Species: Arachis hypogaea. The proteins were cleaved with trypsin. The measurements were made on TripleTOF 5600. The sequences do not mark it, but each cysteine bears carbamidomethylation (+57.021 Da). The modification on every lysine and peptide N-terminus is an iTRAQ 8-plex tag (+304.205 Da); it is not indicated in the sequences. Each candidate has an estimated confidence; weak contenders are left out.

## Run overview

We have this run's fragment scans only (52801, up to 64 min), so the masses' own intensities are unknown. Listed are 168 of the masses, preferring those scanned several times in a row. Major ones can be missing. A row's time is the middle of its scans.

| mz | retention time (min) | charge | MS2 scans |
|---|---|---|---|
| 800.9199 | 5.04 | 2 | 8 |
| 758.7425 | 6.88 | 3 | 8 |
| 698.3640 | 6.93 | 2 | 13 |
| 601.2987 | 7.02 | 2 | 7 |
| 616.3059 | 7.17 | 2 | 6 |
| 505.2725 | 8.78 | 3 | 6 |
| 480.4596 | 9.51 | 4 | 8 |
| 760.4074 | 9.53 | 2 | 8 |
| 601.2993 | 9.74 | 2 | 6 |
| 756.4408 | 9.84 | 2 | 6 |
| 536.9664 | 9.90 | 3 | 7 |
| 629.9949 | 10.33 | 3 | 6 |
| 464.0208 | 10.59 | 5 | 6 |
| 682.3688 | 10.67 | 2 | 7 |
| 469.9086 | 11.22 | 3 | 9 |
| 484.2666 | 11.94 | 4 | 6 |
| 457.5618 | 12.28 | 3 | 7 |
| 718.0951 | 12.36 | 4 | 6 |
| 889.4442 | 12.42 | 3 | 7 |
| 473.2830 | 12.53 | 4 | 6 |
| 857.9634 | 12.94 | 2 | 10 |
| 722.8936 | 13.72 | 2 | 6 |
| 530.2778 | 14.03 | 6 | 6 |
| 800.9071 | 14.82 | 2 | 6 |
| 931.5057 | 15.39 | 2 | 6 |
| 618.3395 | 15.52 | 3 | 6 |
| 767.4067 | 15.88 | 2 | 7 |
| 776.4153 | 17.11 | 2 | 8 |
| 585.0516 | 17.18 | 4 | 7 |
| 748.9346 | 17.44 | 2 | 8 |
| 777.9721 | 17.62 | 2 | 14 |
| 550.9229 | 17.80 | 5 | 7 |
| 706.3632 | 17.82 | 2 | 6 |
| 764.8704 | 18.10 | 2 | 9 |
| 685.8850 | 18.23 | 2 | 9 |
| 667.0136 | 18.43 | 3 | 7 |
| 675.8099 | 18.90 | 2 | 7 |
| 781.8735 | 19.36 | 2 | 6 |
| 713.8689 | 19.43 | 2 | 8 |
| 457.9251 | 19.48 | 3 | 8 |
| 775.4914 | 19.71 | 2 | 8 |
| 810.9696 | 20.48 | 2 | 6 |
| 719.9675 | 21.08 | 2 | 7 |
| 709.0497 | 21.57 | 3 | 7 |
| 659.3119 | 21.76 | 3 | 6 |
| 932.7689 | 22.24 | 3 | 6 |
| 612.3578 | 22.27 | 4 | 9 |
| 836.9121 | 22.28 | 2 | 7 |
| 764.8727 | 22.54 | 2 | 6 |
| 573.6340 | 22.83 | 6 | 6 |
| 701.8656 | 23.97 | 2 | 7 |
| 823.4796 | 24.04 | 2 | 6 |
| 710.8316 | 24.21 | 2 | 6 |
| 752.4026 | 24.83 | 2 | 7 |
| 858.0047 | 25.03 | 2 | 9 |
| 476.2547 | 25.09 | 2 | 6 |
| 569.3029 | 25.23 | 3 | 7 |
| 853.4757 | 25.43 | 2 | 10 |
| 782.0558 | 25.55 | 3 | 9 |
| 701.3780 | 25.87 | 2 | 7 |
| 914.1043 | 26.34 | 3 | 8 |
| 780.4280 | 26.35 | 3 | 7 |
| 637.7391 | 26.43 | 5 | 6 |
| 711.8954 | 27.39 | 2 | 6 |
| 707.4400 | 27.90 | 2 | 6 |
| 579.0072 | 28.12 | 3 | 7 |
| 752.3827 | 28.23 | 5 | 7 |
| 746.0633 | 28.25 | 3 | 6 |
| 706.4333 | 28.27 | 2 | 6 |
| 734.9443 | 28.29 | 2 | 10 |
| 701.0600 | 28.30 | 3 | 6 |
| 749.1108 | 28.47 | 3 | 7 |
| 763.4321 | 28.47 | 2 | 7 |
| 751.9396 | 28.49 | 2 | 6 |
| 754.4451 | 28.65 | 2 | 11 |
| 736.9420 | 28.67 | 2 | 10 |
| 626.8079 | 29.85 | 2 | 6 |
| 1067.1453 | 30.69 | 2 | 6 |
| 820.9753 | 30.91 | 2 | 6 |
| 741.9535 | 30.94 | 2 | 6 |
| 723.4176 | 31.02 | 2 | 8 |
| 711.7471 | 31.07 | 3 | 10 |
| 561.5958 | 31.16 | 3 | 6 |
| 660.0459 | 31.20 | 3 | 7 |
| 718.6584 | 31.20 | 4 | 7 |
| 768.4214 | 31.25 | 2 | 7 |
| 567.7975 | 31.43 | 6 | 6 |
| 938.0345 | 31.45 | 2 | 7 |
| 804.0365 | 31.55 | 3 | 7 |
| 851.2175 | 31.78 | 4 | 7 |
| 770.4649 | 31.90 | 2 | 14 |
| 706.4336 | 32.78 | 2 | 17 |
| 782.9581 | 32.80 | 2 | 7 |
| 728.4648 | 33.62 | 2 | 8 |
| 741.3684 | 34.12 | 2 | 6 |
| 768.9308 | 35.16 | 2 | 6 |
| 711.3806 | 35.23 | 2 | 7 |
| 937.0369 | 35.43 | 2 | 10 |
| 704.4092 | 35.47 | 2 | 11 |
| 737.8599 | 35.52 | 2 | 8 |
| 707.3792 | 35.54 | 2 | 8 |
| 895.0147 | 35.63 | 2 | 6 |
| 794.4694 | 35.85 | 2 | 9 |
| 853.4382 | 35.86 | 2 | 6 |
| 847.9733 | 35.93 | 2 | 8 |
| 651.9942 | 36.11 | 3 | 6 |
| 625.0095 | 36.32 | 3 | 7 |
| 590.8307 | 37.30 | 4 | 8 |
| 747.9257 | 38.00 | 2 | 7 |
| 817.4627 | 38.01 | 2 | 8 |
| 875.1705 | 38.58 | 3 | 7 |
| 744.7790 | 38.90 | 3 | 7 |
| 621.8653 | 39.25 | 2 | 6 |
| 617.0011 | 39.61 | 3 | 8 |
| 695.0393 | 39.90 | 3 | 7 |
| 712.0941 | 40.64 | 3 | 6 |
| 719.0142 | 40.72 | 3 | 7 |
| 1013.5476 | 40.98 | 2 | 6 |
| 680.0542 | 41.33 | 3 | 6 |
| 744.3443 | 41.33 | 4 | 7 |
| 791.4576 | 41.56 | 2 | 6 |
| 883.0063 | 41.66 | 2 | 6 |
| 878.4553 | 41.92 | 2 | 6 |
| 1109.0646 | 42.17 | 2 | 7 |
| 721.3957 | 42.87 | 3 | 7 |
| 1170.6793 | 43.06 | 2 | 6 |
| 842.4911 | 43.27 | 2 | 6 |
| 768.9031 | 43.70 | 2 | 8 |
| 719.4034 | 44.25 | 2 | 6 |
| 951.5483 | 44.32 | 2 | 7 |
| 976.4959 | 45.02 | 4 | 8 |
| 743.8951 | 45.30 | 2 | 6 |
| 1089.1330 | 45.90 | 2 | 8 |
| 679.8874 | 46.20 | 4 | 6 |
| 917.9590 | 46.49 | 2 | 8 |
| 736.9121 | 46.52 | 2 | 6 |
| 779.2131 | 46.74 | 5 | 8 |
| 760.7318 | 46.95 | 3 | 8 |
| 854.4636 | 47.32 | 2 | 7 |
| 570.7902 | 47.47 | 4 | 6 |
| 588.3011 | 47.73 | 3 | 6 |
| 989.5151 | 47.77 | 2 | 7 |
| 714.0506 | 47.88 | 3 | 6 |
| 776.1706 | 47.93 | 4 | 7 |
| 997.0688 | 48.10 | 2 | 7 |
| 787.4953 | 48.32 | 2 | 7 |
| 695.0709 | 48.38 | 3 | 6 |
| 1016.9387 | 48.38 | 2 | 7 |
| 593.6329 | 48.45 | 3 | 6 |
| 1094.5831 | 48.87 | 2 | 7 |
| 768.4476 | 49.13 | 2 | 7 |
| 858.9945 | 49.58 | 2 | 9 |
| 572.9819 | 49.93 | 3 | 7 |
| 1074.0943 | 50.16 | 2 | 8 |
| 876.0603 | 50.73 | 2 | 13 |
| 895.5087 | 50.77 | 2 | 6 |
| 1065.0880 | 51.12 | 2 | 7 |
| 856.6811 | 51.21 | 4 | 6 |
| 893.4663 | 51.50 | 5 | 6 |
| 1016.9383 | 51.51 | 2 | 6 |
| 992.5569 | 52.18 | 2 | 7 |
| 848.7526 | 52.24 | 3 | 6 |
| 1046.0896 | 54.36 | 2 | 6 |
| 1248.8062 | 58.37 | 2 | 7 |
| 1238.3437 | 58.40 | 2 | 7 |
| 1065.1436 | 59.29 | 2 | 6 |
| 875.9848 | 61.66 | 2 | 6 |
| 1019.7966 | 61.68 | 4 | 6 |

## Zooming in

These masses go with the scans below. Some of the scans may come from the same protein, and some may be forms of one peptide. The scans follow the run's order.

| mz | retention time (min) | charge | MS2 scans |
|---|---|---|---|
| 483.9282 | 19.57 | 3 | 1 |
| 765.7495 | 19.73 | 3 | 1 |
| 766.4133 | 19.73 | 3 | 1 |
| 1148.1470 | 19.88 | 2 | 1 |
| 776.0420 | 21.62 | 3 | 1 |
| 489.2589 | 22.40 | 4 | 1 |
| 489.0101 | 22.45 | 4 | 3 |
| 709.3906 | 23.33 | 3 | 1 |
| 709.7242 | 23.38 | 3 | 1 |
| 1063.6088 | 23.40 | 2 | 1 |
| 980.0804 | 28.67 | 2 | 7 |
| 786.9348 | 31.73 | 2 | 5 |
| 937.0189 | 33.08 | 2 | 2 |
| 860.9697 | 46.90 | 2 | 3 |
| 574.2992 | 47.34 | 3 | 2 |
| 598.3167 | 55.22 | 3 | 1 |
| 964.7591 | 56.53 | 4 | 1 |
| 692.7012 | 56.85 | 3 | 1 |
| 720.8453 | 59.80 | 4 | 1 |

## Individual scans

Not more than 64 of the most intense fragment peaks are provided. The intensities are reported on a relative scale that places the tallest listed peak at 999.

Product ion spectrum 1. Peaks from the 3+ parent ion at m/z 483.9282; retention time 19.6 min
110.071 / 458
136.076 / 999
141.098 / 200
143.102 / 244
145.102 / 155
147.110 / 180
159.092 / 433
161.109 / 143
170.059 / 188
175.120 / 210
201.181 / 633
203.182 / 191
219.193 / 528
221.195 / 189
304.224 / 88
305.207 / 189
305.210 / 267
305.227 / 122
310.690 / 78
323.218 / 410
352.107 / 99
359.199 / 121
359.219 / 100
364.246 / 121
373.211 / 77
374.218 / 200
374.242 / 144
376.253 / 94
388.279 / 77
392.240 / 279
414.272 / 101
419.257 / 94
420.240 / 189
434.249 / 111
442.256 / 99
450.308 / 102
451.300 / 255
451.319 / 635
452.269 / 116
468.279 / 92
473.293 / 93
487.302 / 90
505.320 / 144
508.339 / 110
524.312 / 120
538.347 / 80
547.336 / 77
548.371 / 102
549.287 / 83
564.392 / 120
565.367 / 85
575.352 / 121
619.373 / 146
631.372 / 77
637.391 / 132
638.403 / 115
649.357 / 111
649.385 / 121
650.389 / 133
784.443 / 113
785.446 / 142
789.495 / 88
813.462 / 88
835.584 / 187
Peak identities: none made
Best hit: no peptide assigned

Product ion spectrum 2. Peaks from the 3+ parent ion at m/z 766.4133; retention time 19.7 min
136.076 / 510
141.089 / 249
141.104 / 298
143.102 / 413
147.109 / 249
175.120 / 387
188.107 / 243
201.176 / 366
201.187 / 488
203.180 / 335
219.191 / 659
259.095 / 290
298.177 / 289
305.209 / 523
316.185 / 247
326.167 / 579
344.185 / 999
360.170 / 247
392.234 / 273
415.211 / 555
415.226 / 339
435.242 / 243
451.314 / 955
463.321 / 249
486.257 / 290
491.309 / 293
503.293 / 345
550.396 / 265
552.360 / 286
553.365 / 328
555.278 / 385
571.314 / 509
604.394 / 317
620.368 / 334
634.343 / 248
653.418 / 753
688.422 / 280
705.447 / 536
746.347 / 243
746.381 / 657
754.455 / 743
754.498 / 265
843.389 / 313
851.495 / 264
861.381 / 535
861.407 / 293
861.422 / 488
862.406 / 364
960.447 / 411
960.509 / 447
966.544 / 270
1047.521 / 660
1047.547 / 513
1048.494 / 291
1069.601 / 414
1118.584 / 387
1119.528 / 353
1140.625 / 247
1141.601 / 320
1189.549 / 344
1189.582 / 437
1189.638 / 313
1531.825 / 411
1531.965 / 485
Peak identities:
451.314	y1
552.360	y2
653.418	y3
754.455	y4
491.309	b2
604.394	b3
705.447	b4
1141.601	b8
463.321	a2
136.076	immonium Y
305.209	whole tag
553.365	y2 M+1
Best hit: SVLTYSN(+0.98)ACGAITTTK at M+1
Confidence: 0.70
Alternatives: SVLTYSNACGAITTTK at M+2 (0.15)
A deamidated peptide is hard to tell from a heavier isotope of the unmodified one.
Source protein: fructokinase (Ahy_A08g039047, A0A445BV50)

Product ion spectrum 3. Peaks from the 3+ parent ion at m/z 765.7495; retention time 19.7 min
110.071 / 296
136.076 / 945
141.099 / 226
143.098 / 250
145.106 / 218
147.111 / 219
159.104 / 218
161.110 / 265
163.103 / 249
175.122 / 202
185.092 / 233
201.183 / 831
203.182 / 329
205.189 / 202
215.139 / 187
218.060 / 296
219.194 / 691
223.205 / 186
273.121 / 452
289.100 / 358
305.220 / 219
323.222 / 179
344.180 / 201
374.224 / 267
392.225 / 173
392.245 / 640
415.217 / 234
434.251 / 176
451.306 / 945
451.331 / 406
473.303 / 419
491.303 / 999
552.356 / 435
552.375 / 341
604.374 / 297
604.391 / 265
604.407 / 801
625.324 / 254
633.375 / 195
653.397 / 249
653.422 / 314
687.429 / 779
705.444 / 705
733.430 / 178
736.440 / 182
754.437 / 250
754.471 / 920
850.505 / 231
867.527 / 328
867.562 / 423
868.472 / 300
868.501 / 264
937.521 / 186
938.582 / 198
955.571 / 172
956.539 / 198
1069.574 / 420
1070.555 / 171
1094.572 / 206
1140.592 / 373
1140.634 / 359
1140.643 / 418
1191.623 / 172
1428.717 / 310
Peak identities:
552.375	y2
653.422	y3
754.471	y4
867.562	y5
938.582	y6
392.245	b1
491.303	b2
604.391	b3
705.444	b4
868.501	b5
1069.574	b7
1140.634	b8
1428.717	b11
736.440	y4-H2O
473.303	b2-H2O
687.429	b4-H2O
850.505	b5-H2O
937.521	b6-H2O
273.121	internal-SNA
136.076	immonium Y
Best hit: SVLTYSNACGAITTTK
Confidence: 0.99
Source protein: fructokinase (Ahy_A08g039047, A0A445BV50)

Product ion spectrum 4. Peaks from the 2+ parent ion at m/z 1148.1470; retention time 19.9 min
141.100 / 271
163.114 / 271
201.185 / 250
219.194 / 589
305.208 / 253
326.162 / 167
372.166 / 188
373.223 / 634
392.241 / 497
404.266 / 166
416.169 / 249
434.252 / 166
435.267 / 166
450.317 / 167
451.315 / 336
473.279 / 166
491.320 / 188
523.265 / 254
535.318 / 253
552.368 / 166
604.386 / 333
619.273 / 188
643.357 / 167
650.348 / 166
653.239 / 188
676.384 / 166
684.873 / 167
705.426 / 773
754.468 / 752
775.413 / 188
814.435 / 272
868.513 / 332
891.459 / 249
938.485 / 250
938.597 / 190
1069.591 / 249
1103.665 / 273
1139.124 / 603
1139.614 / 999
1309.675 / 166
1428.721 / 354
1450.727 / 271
The same neutral mass as scan 3, in a different charge state and at about the same time. Shared peaks include scan 3's b1, b3, b5, b7, b11, y2, y4 and y6.
Peak identities:
451.315	y1
552.368	y2
754.468	y4
938.597	y6
392.241	b1
491.320	b2
604.386	b3
868.513	b5
1069.591	b7
1428.721	b11
1139.124	p-H2O++
1139.614	p-NH3++
Best hit: SVLTYSNACGAITTTK
Confidence: 0.99
Source protein: fructokinase (Ahy_A08g039047, A0A445BV50)

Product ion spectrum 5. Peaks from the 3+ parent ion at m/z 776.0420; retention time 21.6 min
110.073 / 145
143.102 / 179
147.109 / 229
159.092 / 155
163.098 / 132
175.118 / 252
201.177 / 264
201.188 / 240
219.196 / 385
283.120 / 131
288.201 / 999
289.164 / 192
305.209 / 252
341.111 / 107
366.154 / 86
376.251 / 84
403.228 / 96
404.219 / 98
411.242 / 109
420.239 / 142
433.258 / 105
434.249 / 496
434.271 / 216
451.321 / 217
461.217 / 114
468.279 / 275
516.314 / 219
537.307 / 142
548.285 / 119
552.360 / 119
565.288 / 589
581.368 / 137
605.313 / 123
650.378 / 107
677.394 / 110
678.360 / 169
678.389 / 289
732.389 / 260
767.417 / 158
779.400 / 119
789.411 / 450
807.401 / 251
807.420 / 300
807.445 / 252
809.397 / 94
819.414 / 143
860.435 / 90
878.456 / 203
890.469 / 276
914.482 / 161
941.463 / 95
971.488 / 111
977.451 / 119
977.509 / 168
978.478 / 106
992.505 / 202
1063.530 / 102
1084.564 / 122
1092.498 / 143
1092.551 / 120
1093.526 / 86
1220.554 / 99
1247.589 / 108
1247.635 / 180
Peak identities:
175.118	y1
288.201	y2
403.228	y3
516.314	y4
732.389	y6
789.411	y7
890.469	y8
1092.498	y10
1220.554	y11
434.249	b1
565.288	b2
678.389	b3
807.420	b4
878.456	b5
992.505	b6
860.435	b5-H2O
537.307	a2
650.378	a3
305.209	whole tag
Best hit: EMLEANNQDSTGSELDLR
Confidence: 0.99
Source protein: Poly [ADP-ribose] polymerase (Ahy_A06g026358, A0A445CK95)

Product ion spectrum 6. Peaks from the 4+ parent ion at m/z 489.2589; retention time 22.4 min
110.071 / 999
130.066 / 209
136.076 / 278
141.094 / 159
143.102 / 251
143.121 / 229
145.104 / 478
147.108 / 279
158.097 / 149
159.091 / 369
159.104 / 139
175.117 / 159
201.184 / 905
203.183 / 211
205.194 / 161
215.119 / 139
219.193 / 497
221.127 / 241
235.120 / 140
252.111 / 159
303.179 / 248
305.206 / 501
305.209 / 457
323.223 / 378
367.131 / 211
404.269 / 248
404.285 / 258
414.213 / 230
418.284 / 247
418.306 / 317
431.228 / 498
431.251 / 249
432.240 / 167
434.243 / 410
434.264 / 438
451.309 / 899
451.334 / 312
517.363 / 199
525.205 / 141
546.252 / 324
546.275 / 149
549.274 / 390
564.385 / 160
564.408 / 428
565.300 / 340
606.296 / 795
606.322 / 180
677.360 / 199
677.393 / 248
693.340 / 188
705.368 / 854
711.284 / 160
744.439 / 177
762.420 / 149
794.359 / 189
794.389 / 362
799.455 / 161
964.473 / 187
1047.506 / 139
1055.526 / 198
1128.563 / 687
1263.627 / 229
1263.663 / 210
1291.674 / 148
Peak identities:
175.117	y1
303.179	y3
431.228	y4
546.252	y5
693.340	y6
794.389	y7
964.473	y9
434.243	b1
549.274	b2
606.296	b3
705.368	b4
1047.506	b8
414.213	y4-NH3
305.209	whole tag
Best hit: EN(+0.98)GVVADGITFDQGAR
Confidence: 0.65
Alternatives: other (0.35)
Source protein: fructokinase (Ahy_A08g039047, A0A445BV50), if the peptide is right

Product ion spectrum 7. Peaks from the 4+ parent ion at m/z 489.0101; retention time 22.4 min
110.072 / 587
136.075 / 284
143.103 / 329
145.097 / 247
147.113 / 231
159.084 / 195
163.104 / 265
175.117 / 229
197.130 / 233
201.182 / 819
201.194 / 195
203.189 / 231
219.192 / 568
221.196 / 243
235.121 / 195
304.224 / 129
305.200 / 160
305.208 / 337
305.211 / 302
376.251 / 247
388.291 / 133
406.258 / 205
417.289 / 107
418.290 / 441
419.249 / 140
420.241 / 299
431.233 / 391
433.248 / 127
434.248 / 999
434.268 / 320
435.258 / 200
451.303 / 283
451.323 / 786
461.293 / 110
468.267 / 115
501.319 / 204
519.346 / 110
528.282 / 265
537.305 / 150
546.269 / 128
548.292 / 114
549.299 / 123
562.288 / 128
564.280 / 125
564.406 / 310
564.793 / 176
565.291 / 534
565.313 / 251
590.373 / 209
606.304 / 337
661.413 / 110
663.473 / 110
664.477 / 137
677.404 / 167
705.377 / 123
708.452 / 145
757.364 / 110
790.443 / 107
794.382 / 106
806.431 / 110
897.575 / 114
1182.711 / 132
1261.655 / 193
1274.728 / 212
Peak identities:
175.117	y1
431.233	y4
546.269	y5
794.382	y7
434.248	b1
548.292	b2
406.258	a1
305.208	whole tag
Best hit: ENGVVADGITFDQGAR
Confidence: 0.90
Source protein: fructokinase (Ahy_A08g039047, A0A445BV50)

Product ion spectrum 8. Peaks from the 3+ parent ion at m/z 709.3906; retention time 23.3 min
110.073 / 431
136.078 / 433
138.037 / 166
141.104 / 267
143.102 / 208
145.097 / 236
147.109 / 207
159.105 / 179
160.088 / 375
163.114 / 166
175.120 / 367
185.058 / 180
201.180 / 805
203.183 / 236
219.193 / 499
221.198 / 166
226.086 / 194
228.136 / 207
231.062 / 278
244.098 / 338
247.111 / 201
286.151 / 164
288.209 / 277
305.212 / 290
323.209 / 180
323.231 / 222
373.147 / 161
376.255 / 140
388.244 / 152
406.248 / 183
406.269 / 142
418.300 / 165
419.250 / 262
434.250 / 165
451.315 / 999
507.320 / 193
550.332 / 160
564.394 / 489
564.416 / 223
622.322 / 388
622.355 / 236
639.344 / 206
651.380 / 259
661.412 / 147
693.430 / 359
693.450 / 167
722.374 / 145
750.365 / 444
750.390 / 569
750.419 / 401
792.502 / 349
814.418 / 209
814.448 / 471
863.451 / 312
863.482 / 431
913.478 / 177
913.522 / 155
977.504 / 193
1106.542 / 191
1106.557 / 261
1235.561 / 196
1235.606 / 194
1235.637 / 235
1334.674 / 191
Peak identities:
451.315	y1
564.394	y2
693.450	y3
792.502	y4
622.322	b3
750.390	b4
863.482	b5
977.504	b6
1106.557	b7
1235.606	b8
1334.674	b9
388.244	y4-NH3++
305.212	whole tag
Best hit: TTDQINEEVVELK
Confidence: 0.99
Source protein: Large ribosomal subunit protein uL29c (Ahy_B03g062266, A0A444ZTQ3)

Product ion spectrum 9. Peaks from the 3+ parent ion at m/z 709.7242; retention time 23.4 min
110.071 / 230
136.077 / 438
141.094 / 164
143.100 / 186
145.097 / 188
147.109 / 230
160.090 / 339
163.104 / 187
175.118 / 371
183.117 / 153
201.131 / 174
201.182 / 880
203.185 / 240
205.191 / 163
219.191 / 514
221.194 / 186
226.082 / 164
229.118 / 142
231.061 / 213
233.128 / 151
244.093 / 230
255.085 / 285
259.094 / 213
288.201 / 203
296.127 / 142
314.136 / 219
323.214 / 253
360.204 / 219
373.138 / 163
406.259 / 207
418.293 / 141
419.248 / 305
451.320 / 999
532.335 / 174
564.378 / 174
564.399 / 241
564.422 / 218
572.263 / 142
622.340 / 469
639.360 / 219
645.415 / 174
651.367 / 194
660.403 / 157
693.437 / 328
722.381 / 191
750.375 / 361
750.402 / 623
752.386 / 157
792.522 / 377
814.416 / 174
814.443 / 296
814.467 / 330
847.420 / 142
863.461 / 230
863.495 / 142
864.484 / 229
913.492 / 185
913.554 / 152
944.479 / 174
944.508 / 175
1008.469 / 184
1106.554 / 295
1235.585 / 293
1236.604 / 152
Peak identities:
451.320	y1
564.399	y2
693.437	y3
792.522	y4
406.259	b1
622.340	b3
750.402	b4
863.461	b5
1106.554	b7
1235.585	b8
Best hit: TTDQINEEVVELK at M+1
Confidence: 0.95
Source protein: Large ribosomal subunit protein uL29c (Ahy_B03g062266, A0A444ZTQ3)

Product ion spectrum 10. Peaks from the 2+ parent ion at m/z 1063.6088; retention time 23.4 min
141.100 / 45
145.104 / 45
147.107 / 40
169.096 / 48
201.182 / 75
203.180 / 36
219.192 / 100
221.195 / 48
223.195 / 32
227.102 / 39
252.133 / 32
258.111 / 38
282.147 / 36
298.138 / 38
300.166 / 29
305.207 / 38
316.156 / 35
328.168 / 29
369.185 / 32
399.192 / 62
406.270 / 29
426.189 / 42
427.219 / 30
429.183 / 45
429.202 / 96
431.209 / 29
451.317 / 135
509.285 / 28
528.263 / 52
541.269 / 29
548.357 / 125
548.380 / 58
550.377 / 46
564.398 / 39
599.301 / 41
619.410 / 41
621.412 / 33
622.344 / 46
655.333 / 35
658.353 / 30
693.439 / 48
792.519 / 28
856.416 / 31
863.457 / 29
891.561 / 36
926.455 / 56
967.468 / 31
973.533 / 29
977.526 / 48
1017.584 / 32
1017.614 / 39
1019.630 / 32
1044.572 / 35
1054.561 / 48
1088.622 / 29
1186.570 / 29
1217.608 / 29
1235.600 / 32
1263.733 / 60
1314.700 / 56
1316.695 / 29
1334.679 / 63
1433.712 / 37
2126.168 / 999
Same neutral mass as scan 8, in a different charge state and at about the same time. The peaks in common include scan 8's b6, b8, b9, y1, y2, y3 and y4.
Peak identities:
451.317	y1
564.398	y2
693.439	y3
792.519	y4
1263.733	y8
622.344	b3
977.526	b6
1235.600	b8
1334.679	b9
1217.608	b8-H2O
Best hit: TTDQINEEVVELK
Confidence: 0.90
Source protein: Large ribosomal subunit protein uL29c (Ahy_B03g062266, A0A444ZTQ3)

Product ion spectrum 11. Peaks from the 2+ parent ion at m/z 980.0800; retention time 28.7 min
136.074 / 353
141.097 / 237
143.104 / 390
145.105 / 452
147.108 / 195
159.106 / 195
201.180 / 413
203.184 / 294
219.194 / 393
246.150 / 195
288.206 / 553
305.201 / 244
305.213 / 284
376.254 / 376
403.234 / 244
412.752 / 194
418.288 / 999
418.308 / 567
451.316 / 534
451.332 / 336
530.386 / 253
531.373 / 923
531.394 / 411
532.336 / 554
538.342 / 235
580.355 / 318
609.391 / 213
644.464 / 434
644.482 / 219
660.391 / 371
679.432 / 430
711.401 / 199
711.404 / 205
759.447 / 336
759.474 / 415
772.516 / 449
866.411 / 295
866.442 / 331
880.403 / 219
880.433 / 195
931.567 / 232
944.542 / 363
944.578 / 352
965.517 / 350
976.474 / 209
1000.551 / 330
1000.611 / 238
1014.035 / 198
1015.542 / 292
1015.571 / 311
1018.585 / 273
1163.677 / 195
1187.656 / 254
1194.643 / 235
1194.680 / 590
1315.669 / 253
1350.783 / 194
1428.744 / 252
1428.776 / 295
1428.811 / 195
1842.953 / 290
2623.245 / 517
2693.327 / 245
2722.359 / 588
Peak identities:
451.316	y1
538.342	y2
609.391	y3
944.542	y6
1015.571	y7
1315.669	y10
1428.776	y11
531.373	b2
644.464	b3
772.516	b4
944.578	b6
1350.783	b10
305.213	whole tag
Best hit: LILQGDATFSASK
Confidence: 0.99
Source protein: Alpha-methyl-mannoside-specific lectin (Q70DJ5)

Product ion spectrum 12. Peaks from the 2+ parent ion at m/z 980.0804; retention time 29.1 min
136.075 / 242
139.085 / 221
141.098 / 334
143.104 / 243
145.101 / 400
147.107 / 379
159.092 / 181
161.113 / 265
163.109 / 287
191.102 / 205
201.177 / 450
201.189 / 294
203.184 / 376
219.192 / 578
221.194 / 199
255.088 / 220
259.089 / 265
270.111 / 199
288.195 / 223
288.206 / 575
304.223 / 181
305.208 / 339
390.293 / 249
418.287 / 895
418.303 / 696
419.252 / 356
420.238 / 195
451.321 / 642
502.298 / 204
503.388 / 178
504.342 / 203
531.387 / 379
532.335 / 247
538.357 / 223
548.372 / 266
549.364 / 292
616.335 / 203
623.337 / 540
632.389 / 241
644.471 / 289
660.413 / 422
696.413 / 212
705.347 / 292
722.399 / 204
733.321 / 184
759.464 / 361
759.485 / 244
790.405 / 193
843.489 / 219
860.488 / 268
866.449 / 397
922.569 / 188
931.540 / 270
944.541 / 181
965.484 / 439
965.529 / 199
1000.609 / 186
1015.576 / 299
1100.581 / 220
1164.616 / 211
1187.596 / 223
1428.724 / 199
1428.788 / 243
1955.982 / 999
Same precursor as scan 11 and at about the same time. Recurring here: scan 11's b3, y1, y6, y7 and y11.
Peak identities:
451.321	y1
538.357	y2
696.413	y4
843.489	y5
944.541	y6
1015.576	y7
1428.788	y11
418.303	b1
531.387	b2
644.471	b3
503.388	a2
Best hit: LILQGDATFSASK
Confidence: 0.99
Source protein: Alpha-methyl-mannoside-specific lectin (Q70DJ5)

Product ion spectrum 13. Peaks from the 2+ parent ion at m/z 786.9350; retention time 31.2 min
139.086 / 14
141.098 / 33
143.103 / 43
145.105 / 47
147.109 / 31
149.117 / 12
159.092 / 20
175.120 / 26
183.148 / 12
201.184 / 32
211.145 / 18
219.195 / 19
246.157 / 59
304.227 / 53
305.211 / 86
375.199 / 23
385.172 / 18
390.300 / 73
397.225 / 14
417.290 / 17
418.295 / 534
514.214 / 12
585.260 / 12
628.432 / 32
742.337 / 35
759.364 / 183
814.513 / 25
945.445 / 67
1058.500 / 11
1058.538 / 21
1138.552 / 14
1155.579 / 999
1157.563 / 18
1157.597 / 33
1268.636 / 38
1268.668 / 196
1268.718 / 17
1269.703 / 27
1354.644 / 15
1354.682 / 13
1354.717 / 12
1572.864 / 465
Peak identities:
175.120	y1
246.157	y2
375.199	y3
759.364	y7
945.445	y8
1058.538	y9
1155.579	y10
418.295	b1
628.432	b3
814.513	b4
742.337	y7-NH3
1138.552	y10-NH3
390.300	a1
1572.864	p
183.148	internal-PL-CO
211.145	internal-PL
385.172	internal-PSAE
397.225	internal-PLW
514.214	internal-PSAEE
159.092	immonium W
305.211	whole tag
Best hit: LPLWPSAEEAR
Confidence: 0.99
Source protein: fructokinase (Ahy_A08g039047, A0A445BV50)

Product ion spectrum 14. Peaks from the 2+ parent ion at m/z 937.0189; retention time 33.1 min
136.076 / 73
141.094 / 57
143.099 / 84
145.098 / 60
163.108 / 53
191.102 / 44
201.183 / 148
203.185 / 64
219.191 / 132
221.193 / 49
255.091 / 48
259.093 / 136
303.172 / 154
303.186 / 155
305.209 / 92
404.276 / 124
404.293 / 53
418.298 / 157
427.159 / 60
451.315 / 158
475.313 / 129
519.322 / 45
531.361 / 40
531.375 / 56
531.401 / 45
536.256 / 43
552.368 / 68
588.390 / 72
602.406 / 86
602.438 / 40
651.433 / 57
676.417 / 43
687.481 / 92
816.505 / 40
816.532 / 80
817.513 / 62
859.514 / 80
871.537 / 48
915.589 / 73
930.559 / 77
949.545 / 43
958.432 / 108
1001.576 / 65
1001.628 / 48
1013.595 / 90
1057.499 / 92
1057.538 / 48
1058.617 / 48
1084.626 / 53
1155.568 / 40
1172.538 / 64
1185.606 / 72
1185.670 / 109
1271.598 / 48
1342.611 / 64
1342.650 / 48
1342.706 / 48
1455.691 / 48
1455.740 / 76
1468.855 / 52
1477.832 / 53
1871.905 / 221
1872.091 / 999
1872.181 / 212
Peak identities:
303.172	y2
958.432	y9
1057.499	y10
1172.538	y11
1271.598	y12
1342.650	y13
1455.740	y14
418.298	b1
531.375	b2
602.406	b3
816.505	b5
915.589	b6
305.209	whole tag
Best hit: LLAVDVPMASGPDQR
Confidence: 0.99
Source protein: Import inner membrane translocase subunit (Ahy_A10g048863, A0A445B616)

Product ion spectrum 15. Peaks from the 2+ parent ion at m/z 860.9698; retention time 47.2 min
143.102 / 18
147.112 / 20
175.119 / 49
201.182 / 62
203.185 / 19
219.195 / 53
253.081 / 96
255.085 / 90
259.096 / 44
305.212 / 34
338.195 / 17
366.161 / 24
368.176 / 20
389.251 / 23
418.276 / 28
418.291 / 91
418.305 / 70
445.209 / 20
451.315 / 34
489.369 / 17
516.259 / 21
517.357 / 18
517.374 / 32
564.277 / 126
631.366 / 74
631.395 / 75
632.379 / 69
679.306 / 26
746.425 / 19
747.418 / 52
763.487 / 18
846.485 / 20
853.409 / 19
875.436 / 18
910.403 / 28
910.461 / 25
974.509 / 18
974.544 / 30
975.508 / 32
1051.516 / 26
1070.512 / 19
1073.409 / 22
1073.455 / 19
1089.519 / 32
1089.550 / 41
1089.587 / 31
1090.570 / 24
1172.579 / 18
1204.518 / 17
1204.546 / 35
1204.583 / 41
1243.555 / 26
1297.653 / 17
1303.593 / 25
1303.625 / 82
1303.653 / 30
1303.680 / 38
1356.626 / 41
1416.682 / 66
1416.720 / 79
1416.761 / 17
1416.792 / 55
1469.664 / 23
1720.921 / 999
Peak identities:
175.119	y1
389.251	y3
631.366	y5
875.436	y7
974.509	y8
1089.550	y9
1204.583	y10
1303.625	y11
418.291	b1
517.357	b2
747.418	b4
846.485	b5
1090.570	b7
489.369	a2
1720.921	p
305.212	whole tag
Best hit: LVDDVEDLETLR
Confidence: 0.99
Source protein: Poly [ADP-ribose] polymerase (Ahy_A06g026358, A0A445CK95)

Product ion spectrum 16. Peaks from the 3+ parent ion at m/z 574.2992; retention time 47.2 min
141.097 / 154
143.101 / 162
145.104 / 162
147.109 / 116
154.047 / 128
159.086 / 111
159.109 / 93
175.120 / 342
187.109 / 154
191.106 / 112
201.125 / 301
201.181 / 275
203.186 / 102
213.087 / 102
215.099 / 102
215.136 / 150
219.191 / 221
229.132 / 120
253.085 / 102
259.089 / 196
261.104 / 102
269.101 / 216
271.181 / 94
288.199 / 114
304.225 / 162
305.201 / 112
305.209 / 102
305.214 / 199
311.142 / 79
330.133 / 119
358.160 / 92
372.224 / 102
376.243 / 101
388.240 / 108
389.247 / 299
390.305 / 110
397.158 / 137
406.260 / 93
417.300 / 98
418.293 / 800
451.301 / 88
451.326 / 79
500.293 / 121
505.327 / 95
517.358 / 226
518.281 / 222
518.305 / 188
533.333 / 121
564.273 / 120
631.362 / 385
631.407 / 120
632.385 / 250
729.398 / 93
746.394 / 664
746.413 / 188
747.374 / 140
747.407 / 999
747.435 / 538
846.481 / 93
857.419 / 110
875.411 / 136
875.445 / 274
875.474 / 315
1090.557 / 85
The same neutral mass as scan 15, in a different charge state and at about the same time. The peaks in common include scan 15's b2, b4, b5, b7, y1, y3, y5 and y7.
Peak identities:
175.120	y1
288.199	y2
389.247	y3
518.281	y4
631.362	y5
746.413	y6
875.445	y7
418.293	b1
517.358	b2
632.385	b3
747.407	b4
846.481	b5
1090.557	b7
271.181	y2-NH3
372.224	y3-NH3
857.419	y7-H2O
729.398	b4-H2O
390.305	a1
358.160	internal-EDL
305.209	whole tag
Best hit: LVDDVEDLETLR
Confidence: 0.99
Source protein: Poly [ADP-ribose] polymerase (Ahy_A06g026358, A0A445CK95)

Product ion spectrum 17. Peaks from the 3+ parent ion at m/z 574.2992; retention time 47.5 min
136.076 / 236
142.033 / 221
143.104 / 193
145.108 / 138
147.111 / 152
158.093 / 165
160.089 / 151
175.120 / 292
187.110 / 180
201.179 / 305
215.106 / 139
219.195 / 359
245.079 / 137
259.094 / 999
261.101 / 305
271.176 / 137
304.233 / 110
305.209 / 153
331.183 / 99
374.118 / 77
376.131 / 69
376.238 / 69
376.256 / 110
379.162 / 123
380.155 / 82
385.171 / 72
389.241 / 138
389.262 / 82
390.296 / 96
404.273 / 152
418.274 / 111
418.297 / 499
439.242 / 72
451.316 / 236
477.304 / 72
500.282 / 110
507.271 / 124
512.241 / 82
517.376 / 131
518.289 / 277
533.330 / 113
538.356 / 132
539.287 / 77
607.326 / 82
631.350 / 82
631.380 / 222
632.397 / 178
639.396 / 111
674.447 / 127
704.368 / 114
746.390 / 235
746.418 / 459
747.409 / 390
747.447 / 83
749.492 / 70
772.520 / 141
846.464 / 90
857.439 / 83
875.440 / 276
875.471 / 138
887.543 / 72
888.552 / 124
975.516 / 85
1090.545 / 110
Same precursor as scan 16 and at about the same time. The peaks in common include that scan's b1, b3, b4, b7, y1, y3, y4 and y7.
Peak identities:
175.120	y1
389.241	y3
518.289	y4
631.380	y5
746.390	y6
875.440	y7
418.297	b1
632.397	b3
747.409	b4
975.516	b6
1090.545	b7
158.093	y1-NH3
271.176	y2-NH3
500.282	y4-H2O
857.439	y7-H2O
390.296	a1
305.209	whole tag
Best hit: LVDDVEDLETLR
Confidence: 0.99
Source protein: Poly [ADP-ribose] polymerase (Ahy_A06g026358, A0A445CK95)

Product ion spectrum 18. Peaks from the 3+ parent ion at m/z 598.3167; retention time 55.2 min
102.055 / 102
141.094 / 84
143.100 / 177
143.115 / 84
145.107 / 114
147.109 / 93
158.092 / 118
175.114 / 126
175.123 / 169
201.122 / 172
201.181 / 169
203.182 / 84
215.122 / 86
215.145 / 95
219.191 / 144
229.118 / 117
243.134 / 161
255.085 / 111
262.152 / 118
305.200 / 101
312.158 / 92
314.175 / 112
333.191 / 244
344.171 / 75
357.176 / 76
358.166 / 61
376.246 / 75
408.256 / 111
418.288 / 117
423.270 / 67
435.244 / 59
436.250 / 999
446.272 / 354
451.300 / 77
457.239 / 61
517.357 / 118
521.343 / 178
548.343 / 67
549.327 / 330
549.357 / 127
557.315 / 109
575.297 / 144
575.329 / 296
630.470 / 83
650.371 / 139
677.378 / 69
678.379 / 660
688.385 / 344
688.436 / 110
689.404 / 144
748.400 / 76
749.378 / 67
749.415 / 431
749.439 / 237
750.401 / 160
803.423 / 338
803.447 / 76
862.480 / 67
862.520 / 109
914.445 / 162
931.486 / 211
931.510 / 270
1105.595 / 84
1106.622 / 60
Peak identities:
262.152	y2
333.191	y3
446.272	y4
803.423	y7
931.486	y8
436.250	b1
549.327	b2
678.379	b3
749.415	b4
1105.595	b7
158.092	y1-NH3
215.122	y4-NH3++
557.315	y5-H2O
914.445	y8-NH3
457.239	y8-H2O++
408.256	a1
521.343	a2
201.122	internal-DI-CO
229.118	internal-DI
243.134	internal-LE
357.176	internal-LQD
102.055	immonium E
Best hit: MLEALQDIEIASR
Confidence: 0.99
Source protein: Poly [ADP-ribose] polymerase (Ahy_A06g026358, A0A445CK95)

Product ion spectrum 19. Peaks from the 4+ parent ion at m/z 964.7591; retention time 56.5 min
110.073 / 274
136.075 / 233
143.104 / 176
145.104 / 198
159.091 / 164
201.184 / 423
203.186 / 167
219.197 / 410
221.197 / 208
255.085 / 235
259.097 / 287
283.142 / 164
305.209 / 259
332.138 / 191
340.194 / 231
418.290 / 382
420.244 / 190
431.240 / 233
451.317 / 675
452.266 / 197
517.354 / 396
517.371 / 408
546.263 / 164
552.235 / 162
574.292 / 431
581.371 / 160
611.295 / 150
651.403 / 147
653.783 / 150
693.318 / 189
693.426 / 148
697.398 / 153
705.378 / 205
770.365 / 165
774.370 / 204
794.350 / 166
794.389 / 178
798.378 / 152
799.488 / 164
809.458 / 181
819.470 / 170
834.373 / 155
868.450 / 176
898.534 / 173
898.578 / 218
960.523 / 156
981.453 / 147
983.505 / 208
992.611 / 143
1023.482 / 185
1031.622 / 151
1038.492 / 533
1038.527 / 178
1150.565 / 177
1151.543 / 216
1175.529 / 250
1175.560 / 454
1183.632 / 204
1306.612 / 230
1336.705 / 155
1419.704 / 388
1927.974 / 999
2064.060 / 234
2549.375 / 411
Peak identities:
431.240	y4
546.263	y5
693.318	y6
794.389	y7
1150.565	y11
2549.375	y22
418.290	b1
705.378	b4
1038.492	b7
1175.560	b8
1306.612	b9
1419.704	b10
774.370	b12++
983.505	b23+++
2064.060	y17-H2O
110.073	immonium H
Best hit: LGDDEFGHMLAGILKEN(+0.98)GVVADGITFDQGAR at M+1
Confidence: 0.50
Alternatives: LGDDEFGHMLAGILKENGVVADGITFDQGAR at M+2 (0.35)
A deamidated peptide is hard to tell from a heavier isotope of the unmodified one.
Source protein: fructokinase (Ahy_A08g039047, A0A445BV50)

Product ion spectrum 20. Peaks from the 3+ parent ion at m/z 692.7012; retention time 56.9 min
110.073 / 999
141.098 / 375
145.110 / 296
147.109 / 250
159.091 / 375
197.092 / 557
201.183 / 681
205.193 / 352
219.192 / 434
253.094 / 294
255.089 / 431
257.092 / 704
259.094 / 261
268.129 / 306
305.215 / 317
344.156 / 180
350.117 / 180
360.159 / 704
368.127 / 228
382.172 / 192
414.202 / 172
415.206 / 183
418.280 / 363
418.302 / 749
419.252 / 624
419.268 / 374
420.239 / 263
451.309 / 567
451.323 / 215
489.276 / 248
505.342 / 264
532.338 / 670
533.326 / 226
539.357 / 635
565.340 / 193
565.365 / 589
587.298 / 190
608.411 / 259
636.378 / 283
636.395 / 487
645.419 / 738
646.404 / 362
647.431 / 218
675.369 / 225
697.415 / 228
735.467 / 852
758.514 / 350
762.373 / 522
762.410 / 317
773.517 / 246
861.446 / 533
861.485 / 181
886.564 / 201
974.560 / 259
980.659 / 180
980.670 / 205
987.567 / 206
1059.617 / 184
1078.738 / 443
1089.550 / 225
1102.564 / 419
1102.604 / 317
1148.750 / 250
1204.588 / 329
Peak identities:
489.276	y4
675.369	y5
861.446	y7
974.560	y8
1089.550	y9
1204.588	y10
418.302	b1
565.365	b2
636.395	b3
735.467	b4
987.567	b6
1102.564	b7
608.411	a3
110.073	immonium H
159.091	immonium W
Best hit: IFAVHDDIVSWLNSR
Confidence: 0.99
Source protein: Serine aminopeptidase S33 domain-containing protein (Ahy_A05g022244, A0A445D078)

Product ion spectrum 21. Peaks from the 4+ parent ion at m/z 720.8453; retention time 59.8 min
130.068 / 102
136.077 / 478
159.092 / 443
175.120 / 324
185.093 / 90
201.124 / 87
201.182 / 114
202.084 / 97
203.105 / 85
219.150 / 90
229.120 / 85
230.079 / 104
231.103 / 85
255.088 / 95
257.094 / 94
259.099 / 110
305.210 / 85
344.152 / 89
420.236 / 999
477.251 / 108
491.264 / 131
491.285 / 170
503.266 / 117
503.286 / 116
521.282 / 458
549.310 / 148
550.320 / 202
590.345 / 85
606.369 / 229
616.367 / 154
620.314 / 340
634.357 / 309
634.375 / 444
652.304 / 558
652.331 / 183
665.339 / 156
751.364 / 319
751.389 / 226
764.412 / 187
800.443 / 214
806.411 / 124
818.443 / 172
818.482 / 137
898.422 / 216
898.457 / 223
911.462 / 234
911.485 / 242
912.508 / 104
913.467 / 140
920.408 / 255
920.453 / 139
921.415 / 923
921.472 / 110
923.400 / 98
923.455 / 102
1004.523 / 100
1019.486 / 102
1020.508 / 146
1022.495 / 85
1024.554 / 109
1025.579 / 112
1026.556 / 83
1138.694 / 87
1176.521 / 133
Peak identities:
175.120	y1
652.304	y5
751.364	y6
898.457	y7
1176.521	y9
420.236	b1
521.282	b2
634.375	b3
818.443	b5
1004.523	b6
503.286	b2-H2O
616.367	b3-H2O
800.443	b5-H2O
606.369	a3
136.077	immonium Y
159.092	immonium W
305.210	whole tag
Best hit: DTLPSWLTEEDLDYFVSNFER
Confidence: 0.99
Source protein: soluble epoxide hydrolase (Ahy_A06g027358, A0A445CND5)

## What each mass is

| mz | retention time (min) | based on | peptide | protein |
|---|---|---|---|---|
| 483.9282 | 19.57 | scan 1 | no label | - |
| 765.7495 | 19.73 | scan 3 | SVLTYSNACGAITTTK | fructokinase (A0A445BV50) |
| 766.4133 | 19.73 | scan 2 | SVLTYSN(+0.98)ACGAITTTK at M+1 (uncertain) | fructokinase (A0A445BV50) |
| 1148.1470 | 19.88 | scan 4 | SVLTYSNACGAITTTK | fructokinase (A0A445BV50) |
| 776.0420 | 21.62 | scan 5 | EMLEANNQDSTGSELDLR | Poly [ADP-ribose] polymerase (A0A445CK95) |
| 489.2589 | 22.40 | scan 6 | EN(+0.98)GVVADGITFDQGAR (uncertain) | fructokinase (A0A445BV50), if the peptide is right |
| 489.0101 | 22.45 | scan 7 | ENGVVADGITFDQGAR | fructokinase (A0A445BV50) |
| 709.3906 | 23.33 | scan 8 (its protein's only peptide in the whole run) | TTDQINEEVVELK | Large ribosomal subunit protein uL29c (A0A444ZTQ3) (rests on one peptide) |
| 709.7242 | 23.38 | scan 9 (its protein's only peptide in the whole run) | TTDQINEEVVELK at M+1 | Large ribosomal subunit protein uL29c (A0A444ZTQ3) (rests on one peptide) |
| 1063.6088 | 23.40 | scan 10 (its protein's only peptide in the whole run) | TTDQINEEVVELK | Large ribosomal subunit protein uL29c (A0A444ZTQ3) (rests on one peptide) |
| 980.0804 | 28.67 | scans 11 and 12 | LILQGDATFSASK | Alpha-methyl-mannoside-specific lectin (Q70DJ5) |
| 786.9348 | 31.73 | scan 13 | LPLWPSAEEAR | fructokinase (A0A445BV50) |
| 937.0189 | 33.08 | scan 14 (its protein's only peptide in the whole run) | LLAVDVPMASGPDQR | Import inner membrane translocase subunit (A0A445B616) (rests on one peptide) |
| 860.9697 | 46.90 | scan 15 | LVDDVEDLETLR | Poly [ADP-ribose] polymerase (A0A445CK95) |
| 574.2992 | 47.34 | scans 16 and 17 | LVDDVEDLETLR | Poly [ADP-ribose] polymerase (A0A445CK95) |
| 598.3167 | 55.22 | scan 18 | MLEALQDIEIASR | Poly [ADP-ribose] polymerase (A0A445CK95) |
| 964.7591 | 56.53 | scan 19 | LGDDEFGHMLAGILKEN(+0.98)GVVADGITFDQGAR at M+1 (uncertain) | fructokinase (A0A445BV50) |
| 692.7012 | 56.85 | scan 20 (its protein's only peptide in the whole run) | IFAVHDDIVSWLNSR | Serine aminopeptidase S33 domain-containing protein (A0A445D078) (rests on one peptide) |
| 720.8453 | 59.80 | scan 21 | DTLPSWLTEEDLDYFVSNFER | soluble epoxide hydrolase (A0A445CND5) |

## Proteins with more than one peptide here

- Scans 2, 3, 4, 7, 13 and 19: 4 peptides of fructokinase (Ahy_A08g039047, A0A445BV50). These scans cover residues 68-98, 180-190 and 295-310 of its 330 residues. Scan 6 may belong here too.
- Scans 5, 15, 16, 17 and 18: 3 peptides of Poly [ADP-ribose] polymerase (Ahy_A06g026358, A0A445CK95). These scans cover residues 68-79, 279-296 and 739-751 of its 985 residues.